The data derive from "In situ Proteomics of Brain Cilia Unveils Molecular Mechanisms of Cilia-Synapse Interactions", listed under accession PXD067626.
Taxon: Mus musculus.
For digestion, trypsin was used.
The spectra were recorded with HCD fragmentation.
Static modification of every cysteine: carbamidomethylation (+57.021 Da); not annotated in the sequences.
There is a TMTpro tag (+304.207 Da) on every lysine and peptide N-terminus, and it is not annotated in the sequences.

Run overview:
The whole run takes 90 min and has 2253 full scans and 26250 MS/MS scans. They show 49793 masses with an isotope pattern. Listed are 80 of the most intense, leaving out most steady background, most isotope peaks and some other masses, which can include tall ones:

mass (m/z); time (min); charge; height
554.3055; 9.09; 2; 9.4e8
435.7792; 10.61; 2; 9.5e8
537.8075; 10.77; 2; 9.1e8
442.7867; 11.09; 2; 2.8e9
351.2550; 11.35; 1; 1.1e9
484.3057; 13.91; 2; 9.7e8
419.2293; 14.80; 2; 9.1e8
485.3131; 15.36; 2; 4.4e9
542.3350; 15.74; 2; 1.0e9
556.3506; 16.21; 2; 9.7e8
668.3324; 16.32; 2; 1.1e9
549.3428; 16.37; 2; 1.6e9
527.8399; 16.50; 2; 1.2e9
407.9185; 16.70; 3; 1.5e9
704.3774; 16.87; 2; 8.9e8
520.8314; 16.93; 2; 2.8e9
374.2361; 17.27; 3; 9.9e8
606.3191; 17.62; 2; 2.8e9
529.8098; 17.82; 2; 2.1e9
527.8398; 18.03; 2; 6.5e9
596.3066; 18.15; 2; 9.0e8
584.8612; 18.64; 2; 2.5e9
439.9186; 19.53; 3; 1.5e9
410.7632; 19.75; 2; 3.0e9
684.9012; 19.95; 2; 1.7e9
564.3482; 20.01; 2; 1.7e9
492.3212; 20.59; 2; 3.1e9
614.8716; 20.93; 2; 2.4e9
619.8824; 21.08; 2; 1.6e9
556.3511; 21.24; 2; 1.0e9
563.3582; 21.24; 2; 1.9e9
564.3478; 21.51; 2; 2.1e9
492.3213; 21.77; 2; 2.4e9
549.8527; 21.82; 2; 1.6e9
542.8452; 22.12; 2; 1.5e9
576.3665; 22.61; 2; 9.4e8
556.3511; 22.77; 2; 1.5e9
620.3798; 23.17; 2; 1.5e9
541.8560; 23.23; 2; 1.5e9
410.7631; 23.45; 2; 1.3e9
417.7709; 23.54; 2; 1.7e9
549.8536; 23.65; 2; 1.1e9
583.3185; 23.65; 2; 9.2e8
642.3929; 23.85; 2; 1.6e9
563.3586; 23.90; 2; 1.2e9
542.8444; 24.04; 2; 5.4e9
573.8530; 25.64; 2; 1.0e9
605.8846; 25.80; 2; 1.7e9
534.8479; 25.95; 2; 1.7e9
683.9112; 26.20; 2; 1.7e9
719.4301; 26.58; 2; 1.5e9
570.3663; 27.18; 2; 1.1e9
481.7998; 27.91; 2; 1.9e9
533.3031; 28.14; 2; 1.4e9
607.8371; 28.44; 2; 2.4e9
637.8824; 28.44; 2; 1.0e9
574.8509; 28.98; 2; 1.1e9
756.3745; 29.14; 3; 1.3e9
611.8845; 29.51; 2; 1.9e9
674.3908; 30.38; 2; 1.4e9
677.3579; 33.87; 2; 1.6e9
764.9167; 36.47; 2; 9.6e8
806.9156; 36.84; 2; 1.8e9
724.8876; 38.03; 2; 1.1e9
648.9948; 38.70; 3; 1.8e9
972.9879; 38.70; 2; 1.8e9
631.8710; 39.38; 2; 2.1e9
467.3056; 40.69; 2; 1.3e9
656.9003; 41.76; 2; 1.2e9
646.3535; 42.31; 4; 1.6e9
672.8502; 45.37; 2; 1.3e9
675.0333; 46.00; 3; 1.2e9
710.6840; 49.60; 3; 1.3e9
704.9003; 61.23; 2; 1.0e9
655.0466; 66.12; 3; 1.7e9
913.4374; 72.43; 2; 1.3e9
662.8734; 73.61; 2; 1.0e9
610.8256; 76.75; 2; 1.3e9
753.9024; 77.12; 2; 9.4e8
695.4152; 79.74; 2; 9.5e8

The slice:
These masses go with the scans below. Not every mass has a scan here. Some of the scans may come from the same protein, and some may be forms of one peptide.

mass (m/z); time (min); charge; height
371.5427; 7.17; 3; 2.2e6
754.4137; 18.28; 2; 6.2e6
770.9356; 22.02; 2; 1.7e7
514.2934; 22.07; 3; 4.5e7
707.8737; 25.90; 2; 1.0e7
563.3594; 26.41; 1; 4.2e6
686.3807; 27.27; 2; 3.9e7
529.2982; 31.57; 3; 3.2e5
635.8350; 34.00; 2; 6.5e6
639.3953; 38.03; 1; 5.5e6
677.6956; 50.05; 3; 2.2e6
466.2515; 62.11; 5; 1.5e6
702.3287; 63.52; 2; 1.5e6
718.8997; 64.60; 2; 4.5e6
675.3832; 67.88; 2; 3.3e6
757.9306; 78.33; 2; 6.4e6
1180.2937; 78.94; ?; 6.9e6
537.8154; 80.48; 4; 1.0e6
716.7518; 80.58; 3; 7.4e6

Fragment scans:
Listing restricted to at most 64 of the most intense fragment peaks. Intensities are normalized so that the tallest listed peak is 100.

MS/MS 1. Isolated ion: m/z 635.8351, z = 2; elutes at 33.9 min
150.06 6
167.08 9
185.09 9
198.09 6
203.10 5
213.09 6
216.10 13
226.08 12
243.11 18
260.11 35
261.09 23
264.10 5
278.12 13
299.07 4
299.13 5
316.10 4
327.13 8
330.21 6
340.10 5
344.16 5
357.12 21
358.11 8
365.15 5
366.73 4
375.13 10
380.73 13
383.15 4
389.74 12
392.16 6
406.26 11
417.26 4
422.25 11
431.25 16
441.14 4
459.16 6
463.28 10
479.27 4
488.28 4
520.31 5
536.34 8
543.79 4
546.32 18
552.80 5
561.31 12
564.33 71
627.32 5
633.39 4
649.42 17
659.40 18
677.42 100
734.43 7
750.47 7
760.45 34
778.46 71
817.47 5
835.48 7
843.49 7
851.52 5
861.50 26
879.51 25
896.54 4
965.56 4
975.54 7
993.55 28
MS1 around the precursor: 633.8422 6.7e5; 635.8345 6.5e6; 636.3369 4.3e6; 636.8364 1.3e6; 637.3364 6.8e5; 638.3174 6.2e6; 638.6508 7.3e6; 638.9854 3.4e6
First choice: TGTLTTNQM (99%)
Peak identities: {"150.06": "y1", "185.09": "internal TT-H2O", "198.09": "internal TN-H2O", "203.10": "internal TT", "216.10": "internal TN", "243.11": "internal NQ", "260.11": "y2-H2O", "261.09": "y2-NH3", "278.12": "y2", "344.16": "internal TNQ", "375.13": "y3-NH3", "392.16": "y3", "406.26": "b1", "463.28": "b2", "536.34": "a3", "546.32": "b3-H2O", "564.33": "b3", "627.32": "prec-NH3++", "649.42": "a4", "659.40": "b4-H2O", "677.42": "b4", "750.47": "a5", "760.45": "b5-H2O", "778.46": "b5", "851.52": "a6", "861.50": "b6-H2O", "879.51": "b6", "965.56": "a7", "975.54": "b7-H2O", "993.55": "b7"}

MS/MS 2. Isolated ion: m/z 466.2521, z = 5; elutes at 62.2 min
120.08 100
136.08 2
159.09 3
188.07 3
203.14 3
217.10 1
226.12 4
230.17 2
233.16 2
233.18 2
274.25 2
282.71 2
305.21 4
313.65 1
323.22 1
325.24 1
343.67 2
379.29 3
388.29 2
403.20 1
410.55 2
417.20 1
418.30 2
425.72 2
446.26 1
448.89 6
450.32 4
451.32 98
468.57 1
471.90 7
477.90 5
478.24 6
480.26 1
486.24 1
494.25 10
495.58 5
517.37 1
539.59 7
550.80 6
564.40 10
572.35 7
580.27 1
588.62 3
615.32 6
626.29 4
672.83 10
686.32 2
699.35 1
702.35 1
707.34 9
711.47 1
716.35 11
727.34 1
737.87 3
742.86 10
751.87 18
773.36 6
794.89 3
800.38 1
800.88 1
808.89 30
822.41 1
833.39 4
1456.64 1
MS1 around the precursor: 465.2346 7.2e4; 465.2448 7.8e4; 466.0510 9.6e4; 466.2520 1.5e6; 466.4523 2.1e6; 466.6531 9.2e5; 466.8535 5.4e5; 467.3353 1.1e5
First choice: REEMHLEDSANFIK (99%)
Peak identities: {"120.08": "F immonium", "282.71": "y2++", "305.21": "intact tag", "410.55": "b7+++", "425.72": "b4++", "448.89": "b8+++", "451.32": "y1", "477.90": "b9+++", "478.24": "b9+++ M+1", "494.25": "b5++", "539.59": "b11+++", "550.80": "b6++", "564.40": "y2", "572.35": "b2-H2O", "588.62": "b12+++", "615.32": "b7++", "672.83": "b8++", "707.34": "b9-H2O++", "711.47": "y3", "716.35": "b9++", "742.86": "b10-H2O++", "751.87": "b10++", "800.38": "b11-NH3++", "800.88": "b11-NH3++ M+1", "808.89": "b11++"}

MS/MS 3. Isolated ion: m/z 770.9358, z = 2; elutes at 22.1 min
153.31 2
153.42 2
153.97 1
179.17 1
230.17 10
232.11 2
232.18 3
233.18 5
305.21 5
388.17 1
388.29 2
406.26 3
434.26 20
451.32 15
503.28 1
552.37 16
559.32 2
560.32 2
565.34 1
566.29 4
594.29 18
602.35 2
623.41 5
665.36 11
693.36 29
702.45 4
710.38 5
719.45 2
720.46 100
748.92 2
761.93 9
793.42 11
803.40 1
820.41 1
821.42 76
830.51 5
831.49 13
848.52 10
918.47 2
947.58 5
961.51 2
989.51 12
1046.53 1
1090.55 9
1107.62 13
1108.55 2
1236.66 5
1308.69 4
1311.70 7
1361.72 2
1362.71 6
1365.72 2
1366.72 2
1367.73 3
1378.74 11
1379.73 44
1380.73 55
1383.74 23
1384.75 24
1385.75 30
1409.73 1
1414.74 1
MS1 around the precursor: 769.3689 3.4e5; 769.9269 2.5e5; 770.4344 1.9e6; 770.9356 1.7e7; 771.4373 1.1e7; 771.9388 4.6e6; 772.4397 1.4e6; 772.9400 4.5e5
First choice: ECVQPATK (99%)
Peak identities: {"305.21": "intact tag", "388.17": "internal CVQ", "406.26": "a1", "434.26": "b1", "451.32": "y1", "552.37": "y2", "566.29": "a2", "594.29": "b2", "623.41": "y3", "665.36": "a3", "693.36": "b3", "702.45": "y4-H2O", "720.46": "y4", "761.93": "prec-H2O++", "793.42": "a4", "803.40": "b4-H2O", "821.42": "b4", "830.51": "y5-H2O", "831.49": "y5-NH3", "848.52": "y5", "918.47": "b5", "947.58": "y6", "961.51": "a6", "989.51": "b6", "1090.55": "b7", "1107.62": "y7"}

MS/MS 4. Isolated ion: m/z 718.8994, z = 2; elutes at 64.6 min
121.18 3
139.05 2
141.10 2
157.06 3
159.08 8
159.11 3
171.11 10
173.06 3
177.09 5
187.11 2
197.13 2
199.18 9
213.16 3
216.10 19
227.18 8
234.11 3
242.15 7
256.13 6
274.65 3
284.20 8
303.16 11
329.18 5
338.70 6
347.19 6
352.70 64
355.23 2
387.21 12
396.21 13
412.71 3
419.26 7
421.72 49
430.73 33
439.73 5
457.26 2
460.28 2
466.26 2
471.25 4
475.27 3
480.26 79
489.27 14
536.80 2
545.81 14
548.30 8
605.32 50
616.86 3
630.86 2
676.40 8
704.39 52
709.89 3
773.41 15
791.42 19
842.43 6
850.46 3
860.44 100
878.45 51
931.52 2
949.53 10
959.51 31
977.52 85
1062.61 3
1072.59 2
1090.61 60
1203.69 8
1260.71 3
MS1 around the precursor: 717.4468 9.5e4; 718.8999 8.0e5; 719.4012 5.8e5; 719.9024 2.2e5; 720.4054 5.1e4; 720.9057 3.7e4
First choice: NEGVSSVLLGAS (99%)
Peak identities: {"159.08": "y2-H2O", "159.11": "internal VS-CO", "171.11": "internal LG", "177.09": "y2", "187.11": "internal VS", "199.18": "internal LL-CO", "213.16": "internal VL", "216.10": "y3-H2O", "227.18": "internal LL", "234.11": "y3", "242.15": "internal LGA", "284.20": "internal LLG", "329.18": "y4-H2O", "347.19": "y4", "355.23": "internal LLGA", "419.26": "b1", "460.28": "y5", "548.30": "b2", "605.32": "b3", "676.40": "a4", "704.39": "b4", "709.89": "prec-H2O++", "773.41": "b5-H2O", "791.42": "b5", "850.46": "a6", "860.44": "b6-H2O", "878.45": "b6", "949.53": "a7", "959.51": "b7-H2O", "977.52": "b7", "1062.61": "a8", "1072.59": "b8-H2O", "1090.61": "b8", "1203.69": "b9", "1260.71": "b10"}

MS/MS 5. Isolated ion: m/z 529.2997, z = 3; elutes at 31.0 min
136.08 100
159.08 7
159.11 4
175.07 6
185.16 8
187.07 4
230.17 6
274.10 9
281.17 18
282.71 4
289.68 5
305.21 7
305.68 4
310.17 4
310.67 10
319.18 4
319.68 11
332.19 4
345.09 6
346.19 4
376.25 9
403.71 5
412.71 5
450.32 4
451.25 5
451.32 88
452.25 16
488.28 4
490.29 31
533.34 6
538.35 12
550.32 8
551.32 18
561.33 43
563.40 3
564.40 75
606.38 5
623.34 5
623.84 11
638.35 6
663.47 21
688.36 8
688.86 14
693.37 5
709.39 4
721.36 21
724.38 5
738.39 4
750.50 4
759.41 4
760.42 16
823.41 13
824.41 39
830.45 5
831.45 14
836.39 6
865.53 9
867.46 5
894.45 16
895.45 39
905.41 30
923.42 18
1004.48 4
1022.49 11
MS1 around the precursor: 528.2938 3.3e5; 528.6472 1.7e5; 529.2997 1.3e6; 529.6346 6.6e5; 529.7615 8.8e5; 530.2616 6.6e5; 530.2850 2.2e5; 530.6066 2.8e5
First choice: ANACN(deam)SVIK (99%)
Peak identities: {"282.71": "y2++", "305.21": "intact tag", "376.25": "b1", "451.32": "y1", "490.29": "b2", "533.34": "a3", "561.33": "b3", "564.40": "y2", "663.47": "y3", "693.37": "a4", "721.36": "b4", "750.50": "y4", "836.39": "b5", "865.53": "y5", "905.41": "b6-H2O", "923.42": "b6", "1004.48": "b7-H2O", "1022.49": "b7"}

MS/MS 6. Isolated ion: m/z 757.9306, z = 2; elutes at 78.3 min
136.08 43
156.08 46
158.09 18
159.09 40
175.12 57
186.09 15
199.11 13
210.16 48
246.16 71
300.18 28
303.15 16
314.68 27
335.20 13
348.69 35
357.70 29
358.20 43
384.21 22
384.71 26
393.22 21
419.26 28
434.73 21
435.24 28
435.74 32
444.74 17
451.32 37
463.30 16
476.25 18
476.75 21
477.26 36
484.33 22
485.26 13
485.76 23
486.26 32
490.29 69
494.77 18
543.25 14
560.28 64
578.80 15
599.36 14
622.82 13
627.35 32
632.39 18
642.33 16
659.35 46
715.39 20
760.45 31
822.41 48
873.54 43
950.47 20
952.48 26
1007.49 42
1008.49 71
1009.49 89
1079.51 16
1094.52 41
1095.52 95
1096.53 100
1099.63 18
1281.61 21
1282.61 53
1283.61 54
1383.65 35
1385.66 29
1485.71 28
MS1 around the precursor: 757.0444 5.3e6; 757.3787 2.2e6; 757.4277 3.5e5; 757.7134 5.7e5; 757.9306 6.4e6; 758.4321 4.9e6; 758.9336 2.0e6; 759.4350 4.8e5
First choice: VEVQLPELFH (85%) or something else (15%)
Peak identities: {"156.08": "y1", "303.15": "y2", "632.39": "b3", "642.33": "y5", "760.45": "b4", "873.54": "b5", "1099.63": "b7"}

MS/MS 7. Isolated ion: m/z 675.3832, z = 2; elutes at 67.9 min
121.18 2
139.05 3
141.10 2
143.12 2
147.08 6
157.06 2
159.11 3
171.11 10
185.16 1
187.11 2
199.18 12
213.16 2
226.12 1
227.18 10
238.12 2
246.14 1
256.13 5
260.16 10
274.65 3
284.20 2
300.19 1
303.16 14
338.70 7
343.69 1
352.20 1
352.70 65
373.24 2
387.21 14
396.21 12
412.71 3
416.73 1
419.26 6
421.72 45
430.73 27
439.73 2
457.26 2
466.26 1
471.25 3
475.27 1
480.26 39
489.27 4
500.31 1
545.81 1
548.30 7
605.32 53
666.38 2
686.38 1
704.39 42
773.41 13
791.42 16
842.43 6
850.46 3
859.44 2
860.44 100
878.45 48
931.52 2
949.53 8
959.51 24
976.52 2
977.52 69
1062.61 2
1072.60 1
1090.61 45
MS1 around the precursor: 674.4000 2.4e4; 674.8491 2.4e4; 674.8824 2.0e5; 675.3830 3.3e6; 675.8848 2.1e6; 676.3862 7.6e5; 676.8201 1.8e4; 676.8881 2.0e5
Relative to scan 4, the neutral mass is about 87.03 Da lighter. Recurring here: scan 4's b1, b2, b3, b4, b5, b6, b7 and b8. Shifted by that mass: scan 4's y3 to 147.08 (y2 here), y4 to 260.16 (y3 here), y5 to 373.24 (y4 here).
First choice: NEGVSSVLLGA (99%)
Peak identities: {"143.12": "internal LG-CO", "147.08": "y2", "159.11": "internal VS-CO", "171.11": "internal LG", "185.16": "internal VL-CO", "187.11": "internal VS", "199.18": "internal LL-CO", "213.16": "internal VL", "227.18": "internal LL", "260.16": "y3", "284.20": "internal LLG", "300.19": "internal SVL", "373.24": "y4", "419.26": "b1", "548.30": "b2", "605.32": "b3", "666.38": "prec-H2O++", "686.38": "b4-H2O", "704.39": "b4", "773.41": "b5-H2O", "791.42": "b5", "850.46": "a6", "860.44": "b6-H2O", "878.45": "b6", "931.52": "y10", "949.53": "a7", "959.51": "b7-H2O", "977.52": "b7", "1062.61": "a8", "1072.60": "b8-H2O", "1090.61": "b8"}

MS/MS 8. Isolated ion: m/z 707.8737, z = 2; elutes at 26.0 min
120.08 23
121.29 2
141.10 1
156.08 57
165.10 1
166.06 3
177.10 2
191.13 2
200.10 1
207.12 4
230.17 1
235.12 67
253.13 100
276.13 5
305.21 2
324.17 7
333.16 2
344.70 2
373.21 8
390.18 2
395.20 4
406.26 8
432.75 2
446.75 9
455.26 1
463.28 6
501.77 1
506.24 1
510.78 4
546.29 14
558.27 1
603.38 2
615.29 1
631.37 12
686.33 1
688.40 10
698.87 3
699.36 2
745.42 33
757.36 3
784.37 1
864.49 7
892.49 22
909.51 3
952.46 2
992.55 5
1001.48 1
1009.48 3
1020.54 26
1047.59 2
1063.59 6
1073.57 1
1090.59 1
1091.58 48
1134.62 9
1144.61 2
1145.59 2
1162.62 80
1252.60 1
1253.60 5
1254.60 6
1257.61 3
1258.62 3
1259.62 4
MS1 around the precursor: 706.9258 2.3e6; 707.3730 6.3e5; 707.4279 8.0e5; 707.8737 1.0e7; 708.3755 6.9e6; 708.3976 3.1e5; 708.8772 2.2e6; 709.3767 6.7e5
First choice: TGPAGGFQAAPH (99%)
Peak identities: {"120.08": "F immonium", "156.08": "y1", "200.10": "internal QA", "235.12": "y2-H2O", "253.13": "y2", "276.13": "internal FQ", "305.21": "intact tag", "324.17": "y3", "333.16": "internal GFQ", "390.18": "internal GGFQ", "395.20": "y4", "406.26": "b1", "463.28": "b2", "506.24": "y5-NH3", "558.27": "internal PAGGFQ", "603.38": "a4", "631.37": "b4", "688.40": "b5", "698.87": "prec-H2O++", "699.36": "prec-NH3++", "745.42": "b6", "784.37": "y8", "864.49": "a7", "892.49": "b7", "952.46": "y10", "992.55": "a8", "1009.48": "y11", "1020.54": "b8", "1063.59": "a9", "1073.57": "b9-H2O", "1091.58": "b9", "1134.62": "a10", "1144.61": "b10-H2O", "1145.59": "b10-NH3", "1162.62": "b10"}

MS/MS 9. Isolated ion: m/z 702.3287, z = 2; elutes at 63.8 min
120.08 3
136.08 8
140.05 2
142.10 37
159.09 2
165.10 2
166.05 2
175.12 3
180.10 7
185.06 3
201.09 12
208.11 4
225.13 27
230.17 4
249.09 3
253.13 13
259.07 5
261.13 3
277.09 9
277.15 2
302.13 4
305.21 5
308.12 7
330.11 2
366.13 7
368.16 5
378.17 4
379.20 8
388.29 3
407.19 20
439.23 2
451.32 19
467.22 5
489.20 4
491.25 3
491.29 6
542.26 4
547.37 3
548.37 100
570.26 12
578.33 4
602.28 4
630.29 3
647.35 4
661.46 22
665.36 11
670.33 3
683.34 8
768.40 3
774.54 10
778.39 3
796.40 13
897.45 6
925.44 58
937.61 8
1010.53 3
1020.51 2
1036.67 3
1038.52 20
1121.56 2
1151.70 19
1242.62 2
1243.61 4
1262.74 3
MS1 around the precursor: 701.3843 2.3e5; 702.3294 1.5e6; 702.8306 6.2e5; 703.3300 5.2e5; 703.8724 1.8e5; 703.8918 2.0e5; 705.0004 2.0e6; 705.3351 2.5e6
First choice: WSSMEIM(ox)EA (99%)
Peak identities: {"159.09": "W immonium", "201.09": "y2-H2O", "302.13": "y3-CH4SO", "305.21": "intact tag", "366.13": "y3", "491.29": "b1", "578.33": "b2", "647.35": "b3-H2O", "665.36": "b3", "670.33": "prec-CH4SO++", "768.40": "a4", "778.39": "b4-H2O", "796.40": "b4", "897.45": "a5", "925.44": "b5", "1010.53": "a6", "1020.51": "b6-H2O", "1038.52": "b6", "1121.56": "b7-CH4SO"}

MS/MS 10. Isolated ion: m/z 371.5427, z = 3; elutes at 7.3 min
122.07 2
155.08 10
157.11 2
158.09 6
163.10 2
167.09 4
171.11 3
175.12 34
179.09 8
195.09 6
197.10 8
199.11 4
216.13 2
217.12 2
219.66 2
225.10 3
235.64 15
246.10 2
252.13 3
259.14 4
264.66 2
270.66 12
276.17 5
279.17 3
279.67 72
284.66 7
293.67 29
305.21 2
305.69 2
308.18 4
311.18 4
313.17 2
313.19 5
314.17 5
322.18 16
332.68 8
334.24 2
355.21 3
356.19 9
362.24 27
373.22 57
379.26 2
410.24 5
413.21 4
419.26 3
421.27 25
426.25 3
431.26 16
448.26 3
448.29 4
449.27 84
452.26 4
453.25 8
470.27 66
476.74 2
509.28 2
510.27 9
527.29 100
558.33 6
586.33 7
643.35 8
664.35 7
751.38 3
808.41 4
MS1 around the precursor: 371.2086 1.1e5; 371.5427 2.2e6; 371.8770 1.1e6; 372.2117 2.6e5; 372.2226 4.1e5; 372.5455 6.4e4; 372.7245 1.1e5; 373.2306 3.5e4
First choice: GSHGPPTR (99%)
Peak identities: {"155.08": "internal GP", "157.11": "y1-H2O", "158.09": "y1-NH3", "167.09": "internal HG-CO", "171.11": "internal PT-CO", "175.12": "y1", "195.09": "internal HG", "197.10": "internal SH-CO", "199.11": "internal PT", "225.10": "internal SH", "235.64": "y4++", "252.13": "internal GPP", "259.14": "y2-NH3", "276.17": "y2", "284.66": "b3-H2O++", "293.67": "b3++", "305.21": "intact tag", "313.17": "b4-H2O++", "322.18": "b4++", "332.68": "y6++", "334.24": "a1", "355.21": "y3-H2O", "356.19": "y3-NH3", "362.24": "b1", "373.22": "y3", "421.27": "a2", "431.26": "b2-H2O", "449.27": "b2", "452.26": "y4-H2O", "453.25": "y4-NH3", "470.27": "y4", "509.28": "y5-H2O", "510.27": "y5-NH3", "527.29": "y5", "558.33": "a3", "586.33": "b3", "643.35": "b4", "664.35": "y6", "751.38": "y7"}

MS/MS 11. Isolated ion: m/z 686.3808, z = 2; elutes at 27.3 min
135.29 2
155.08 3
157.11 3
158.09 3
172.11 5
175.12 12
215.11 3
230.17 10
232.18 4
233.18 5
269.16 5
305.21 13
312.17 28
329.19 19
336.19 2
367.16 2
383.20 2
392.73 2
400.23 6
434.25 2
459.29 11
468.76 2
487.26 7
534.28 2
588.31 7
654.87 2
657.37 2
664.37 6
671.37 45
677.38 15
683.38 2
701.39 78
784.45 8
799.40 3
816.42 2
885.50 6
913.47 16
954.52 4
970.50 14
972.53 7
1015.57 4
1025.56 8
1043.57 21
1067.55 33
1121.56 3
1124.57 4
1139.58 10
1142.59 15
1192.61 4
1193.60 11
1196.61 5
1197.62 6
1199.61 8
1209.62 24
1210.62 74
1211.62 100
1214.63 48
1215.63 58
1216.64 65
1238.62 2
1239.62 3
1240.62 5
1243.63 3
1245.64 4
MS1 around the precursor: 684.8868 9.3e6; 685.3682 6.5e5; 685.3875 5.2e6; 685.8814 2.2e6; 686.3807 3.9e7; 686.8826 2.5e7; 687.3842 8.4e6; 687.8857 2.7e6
First choice: PGPDLTSAPGR (99%)
Peak identities: {"157.11": "y1-H2O", "158.09": "y1-NH3", "175.12": "y1", "215.11": "y2-NH3", "305.21": "intact tag", "312.17": "y3-NH3", "329.19": "y3", "383.20": "y4-NH3", "400.23": "y4", "459.29": "b2", "487.26": "y5", "588.31": "y6", "671.37": "b4", "677.38": "prec-H2O++", "683.38": "y7-H2O", "701.39": "y7", "784.45": "b5", "799.40": "y8-NH3", "816.42": "y8", "885.50": "b6", "913.47": "y9", "954.52": "b7-H2O", "970.50": "y10", "972.53": "b7", "1015.57": "a8", "1025.56": "b8-H2O", "1043.57": "b8"}

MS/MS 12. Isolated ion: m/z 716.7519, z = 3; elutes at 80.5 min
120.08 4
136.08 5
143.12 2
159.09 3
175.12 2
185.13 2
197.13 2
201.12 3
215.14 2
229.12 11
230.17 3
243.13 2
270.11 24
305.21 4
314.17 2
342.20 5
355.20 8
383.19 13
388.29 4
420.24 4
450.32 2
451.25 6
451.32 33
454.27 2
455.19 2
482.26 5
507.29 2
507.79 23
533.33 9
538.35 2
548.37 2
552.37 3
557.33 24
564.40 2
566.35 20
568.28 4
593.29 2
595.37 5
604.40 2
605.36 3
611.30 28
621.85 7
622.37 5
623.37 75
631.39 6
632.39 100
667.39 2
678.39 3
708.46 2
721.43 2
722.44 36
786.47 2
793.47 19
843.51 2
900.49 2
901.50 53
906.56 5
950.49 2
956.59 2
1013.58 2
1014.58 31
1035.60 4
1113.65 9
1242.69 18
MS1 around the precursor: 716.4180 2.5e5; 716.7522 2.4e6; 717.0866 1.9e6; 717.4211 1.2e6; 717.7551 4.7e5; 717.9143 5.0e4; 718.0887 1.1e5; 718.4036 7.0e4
First choice: DIVPGDIVEIAVGDK (99%)
Peak identities: {"185.13": "internal IA", "197.13": "internal VP", "201.12": "internal DI-CO", "215.14": "internal EI-CO", "229.12": "internal DI", "243.13": "internal EI", "270.11": "internal PGD", "305.21": "intact tag", "314.17": "internal EIA", "342.20": "internal IVE", "383.19": "internal PGDI", "420.24": "b1", "451.32": "y1", "482.26": "internal PGDIV", "533.33": "b2", "566.35": "y2", "604.40": "a3", "605.36": "y3-H2O", "611.30": "internal PGDIVE", "623.37": "y3", "632.39": "b3", "722.44": "y4", "786.47": "b5", "793.47": "y5", "901.50": "b6", "906.56": "y6", "1014.58": "b7", "1035.60": "y7", "1113.65": "b8", "1242.69": "b9"}

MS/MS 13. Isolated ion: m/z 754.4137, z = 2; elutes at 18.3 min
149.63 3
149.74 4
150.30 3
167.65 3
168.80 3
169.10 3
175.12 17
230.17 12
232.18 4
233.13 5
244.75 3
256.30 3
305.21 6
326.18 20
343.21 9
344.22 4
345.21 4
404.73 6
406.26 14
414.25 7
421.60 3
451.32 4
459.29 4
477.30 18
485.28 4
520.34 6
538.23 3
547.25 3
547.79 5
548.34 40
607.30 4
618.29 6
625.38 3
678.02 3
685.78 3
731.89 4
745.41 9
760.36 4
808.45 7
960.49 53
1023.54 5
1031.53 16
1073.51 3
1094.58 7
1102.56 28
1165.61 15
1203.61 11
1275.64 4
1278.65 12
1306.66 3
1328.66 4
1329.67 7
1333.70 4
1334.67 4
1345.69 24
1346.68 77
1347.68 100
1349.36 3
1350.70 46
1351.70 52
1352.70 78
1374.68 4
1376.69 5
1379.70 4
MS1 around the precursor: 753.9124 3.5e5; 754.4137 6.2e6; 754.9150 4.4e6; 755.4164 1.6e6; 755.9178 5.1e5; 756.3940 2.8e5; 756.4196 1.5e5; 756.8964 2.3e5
First choice: TAAPYSQAAPAR (99%)
Peak identities: {"175.12": "y1", "305.21": "intact tag", "326.18": "y3-NH3", "343.21": "y3", "406.26": "b1", "414.25": "y4", "459.29": "b2-H2O", "477.30": "b2", "485.28": "y5", "520.34": "a3", "547.25": "internal PYSQA", "548.34": "b3", "618.29": "internal PYSQAA", "745.41": "prec-H2O++", "808.45": "b5", "960.49": "y9", "1023.54": "b7", "1031.53": "y10", "1094.58": "b8", "1102.56": "y11", "1165.61": "b9", "1333.70": "b11"}

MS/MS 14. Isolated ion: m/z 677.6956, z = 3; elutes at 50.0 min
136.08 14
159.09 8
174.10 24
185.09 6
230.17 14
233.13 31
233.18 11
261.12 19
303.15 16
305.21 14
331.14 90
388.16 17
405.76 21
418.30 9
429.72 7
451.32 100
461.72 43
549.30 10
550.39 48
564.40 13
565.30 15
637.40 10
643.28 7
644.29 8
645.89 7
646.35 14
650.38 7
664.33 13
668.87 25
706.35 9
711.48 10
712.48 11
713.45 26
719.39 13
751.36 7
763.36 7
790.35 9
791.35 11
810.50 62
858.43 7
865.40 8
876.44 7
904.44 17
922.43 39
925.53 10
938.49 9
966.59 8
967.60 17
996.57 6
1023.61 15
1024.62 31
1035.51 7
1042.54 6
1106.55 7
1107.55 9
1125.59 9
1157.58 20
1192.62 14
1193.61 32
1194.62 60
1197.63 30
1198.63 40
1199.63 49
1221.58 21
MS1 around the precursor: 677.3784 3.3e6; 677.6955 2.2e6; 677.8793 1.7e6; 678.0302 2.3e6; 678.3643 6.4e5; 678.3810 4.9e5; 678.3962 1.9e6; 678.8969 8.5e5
First choice: PM(ox)DSNGLADPYVK (95%)
Peak identities: {"136.08": "Y immonium", "305.21": "intact tag", "405.76": "y4++", "451.32": "y1", "549.30": "b2", "550.39": "y2", "664.33": "b3", "713.45": "y3", "751.36": "b4", "810.50": "y4", "858.43": "b6-CH4SO", "865.40": "b5", "922.43": "b6", "925.53": "y5", "996.57": "y6", "1035.51": "b7", "1042.54": "b8-CH4SO", "1106.55": "b8", "1107.55": "b8 M+1", "1157.58": "b9-CH4SO", "1221.58": "b9"}

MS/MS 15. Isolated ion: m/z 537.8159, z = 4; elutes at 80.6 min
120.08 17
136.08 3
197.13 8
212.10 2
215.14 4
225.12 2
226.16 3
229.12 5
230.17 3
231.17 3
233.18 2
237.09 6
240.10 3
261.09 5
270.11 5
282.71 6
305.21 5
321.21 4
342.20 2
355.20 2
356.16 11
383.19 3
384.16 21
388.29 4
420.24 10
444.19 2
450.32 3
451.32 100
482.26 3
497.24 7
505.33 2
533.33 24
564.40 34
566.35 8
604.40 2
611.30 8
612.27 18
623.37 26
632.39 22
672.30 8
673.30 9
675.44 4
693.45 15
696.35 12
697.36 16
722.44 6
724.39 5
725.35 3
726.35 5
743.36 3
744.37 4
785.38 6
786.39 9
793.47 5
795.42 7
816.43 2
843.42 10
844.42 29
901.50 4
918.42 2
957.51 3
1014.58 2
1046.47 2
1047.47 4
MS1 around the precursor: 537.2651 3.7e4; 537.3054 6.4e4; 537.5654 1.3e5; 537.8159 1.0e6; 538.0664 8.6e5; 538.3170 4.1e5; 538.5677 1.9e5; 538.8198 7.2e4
The same neutral mass as scan 12, in a different charge state and at about the same time. Shared peaks include scan 12's b3, b6, b7, y1, y2, y3, y4 and y5.
First choice: DIVPGDIVEIAVGDK (99%)
Peak identities: {"226.16": "y1++", "270.11": "internal PGD", "305.21": "intact tag", "342.20": "internal IVE", "383.19": "internal PGDI", "420.24": "b1", "451.32": "y1", "482.26": "internal PGDIV", "505.33": "a2", "533.33": "b2", "566.35": "y2", "604.40": "a3", "611.30": "internal PGDIVE", "623.37": "y3", "632.39": "b3", "722.44": "y4", "793.47": "y5", "901.50": "b6", "1014.58": "b7"}

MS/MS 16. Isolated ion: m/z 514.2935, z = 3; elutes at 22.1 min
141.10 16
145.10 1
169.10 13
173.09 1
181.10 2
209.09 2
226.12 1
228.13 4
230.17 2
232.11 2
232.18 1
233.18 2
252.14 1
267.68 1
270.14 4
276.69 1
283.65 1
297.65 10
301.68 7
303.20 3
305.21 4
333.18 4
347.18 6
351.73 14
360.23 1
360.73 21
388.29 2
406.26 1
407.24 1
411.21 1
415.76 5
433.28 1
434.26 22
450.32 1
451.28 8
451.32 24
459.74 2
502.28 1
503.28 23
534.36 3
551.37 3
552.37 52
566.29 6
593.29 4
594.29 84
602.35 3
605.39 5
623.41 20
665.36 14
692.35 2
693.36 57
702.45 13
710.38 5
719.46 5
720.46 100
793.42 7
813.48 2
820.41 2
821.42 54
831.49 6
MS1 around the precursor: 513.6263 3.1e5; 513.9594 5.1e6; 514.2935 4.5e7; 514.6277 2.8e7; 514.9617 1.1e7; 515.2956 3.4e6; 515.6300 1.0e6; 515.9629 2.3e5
Same neutral mass as scan 3, in a different charge state and at about the same time. Shared peaks include scan 3's b1, b2, b3, b4, y1, y2, y3 and y4.
First choice: ECVQPATK (99%)
Peak identities: {"141.10": "internal PA-CO", "145.10": "internal AT-CO", "169.10": "internal PA", "173.09": "internal AT", "226.12": "internal QP", "228.13": "internal VQ", "267.68": "y2-H2O++", "270.14": "internal PAT", "276.69": "y2++", "303.20": "y3-H2O++", "305.21": "intact tag", "351.73": "y4-H2O++", "360.73": "y4++", "406.26": "a1", "415.76": "y5-H2O++", "434.26": "b1", "451.32": "y1", "534.36": "y2-H2O", "552.37": "y2", "566.29": "a2", "594.29": "b2", "605.39": "y3-H2O", "623.41": "y3", "665.36": "a3", "693.36": "b3", "702.45": "y4-H2O", "720.46": "y4", "793.42": "a4", "821.42": "b4", "831.49": "y5-NH3"}

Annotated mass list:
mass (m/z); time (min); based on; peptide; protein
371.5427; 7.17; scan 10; GSHGPPTR; Rph3a
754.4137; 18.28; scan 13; TAAPYSQAAPAR; Rph3a
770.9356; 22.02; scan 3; ECVQPATK; Atp2a2
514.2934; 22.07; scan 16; ECVQPATK; Atp2a2
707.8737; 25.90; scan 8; TGPAGGFQAAPH; Rph3a
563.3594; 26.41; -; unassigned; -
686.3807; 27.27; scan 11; PGPDLTSAPGR; Rph3a
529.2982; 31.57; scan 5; ANACN(deam)SVIK; Atp2a2
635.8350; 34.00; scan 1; TGTLTTNQM; Atp2a2 (or a close relative)
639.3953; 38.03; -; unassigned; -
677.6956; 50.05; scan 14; PM(ox)DSNGLADPYVK; Rph3a
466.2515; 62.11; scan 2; REEMHLEDSANFIK; Atp2a2
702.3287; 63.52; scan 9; WSSMEIM(ox)EA; Kcnab2
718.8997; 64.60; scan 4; NEGVSSVLLGAS; Kcnab2
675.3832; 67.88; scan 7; NEGVSSVLLGA; Kcnab2
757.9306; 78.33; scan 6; VEVQLPELFH; Kcnab2
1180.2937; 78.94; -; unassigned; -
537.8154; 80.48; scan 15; DIVPGDIVEIAVGDK; Atp2a2
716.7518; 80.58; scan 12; DIVPGDIVEIAVGDK; Atp2a2

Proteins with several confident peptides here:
- Scans 1, 2, 3, 5, 12, 15 and 16: 5 peptides of Sarcoplasmic/endoplasmic reticulum calcium ATPase 2 (Atp2a2, O55143). These scans cover residues 144-158, 353-361, 468-476, 572-585 and 997-1004 of its 1044 residues. 1 of the peptides could also come from a close relative.
- Scans 4, 6, 7 and 9: 4 peptides of Voltage-gated potassium channel subunit beta-2 (Kcnab2, P62482). These scans cover residues 190-198, 225-234 and 314-325 of its 367 residues.
- Scans 8, 10, 11, 13 and 14: 5 peptides of Rabphilin-3A (Rph3a, P47708). These scans cover residues 213-231, 334-357 and 408-420 of its 681 residues.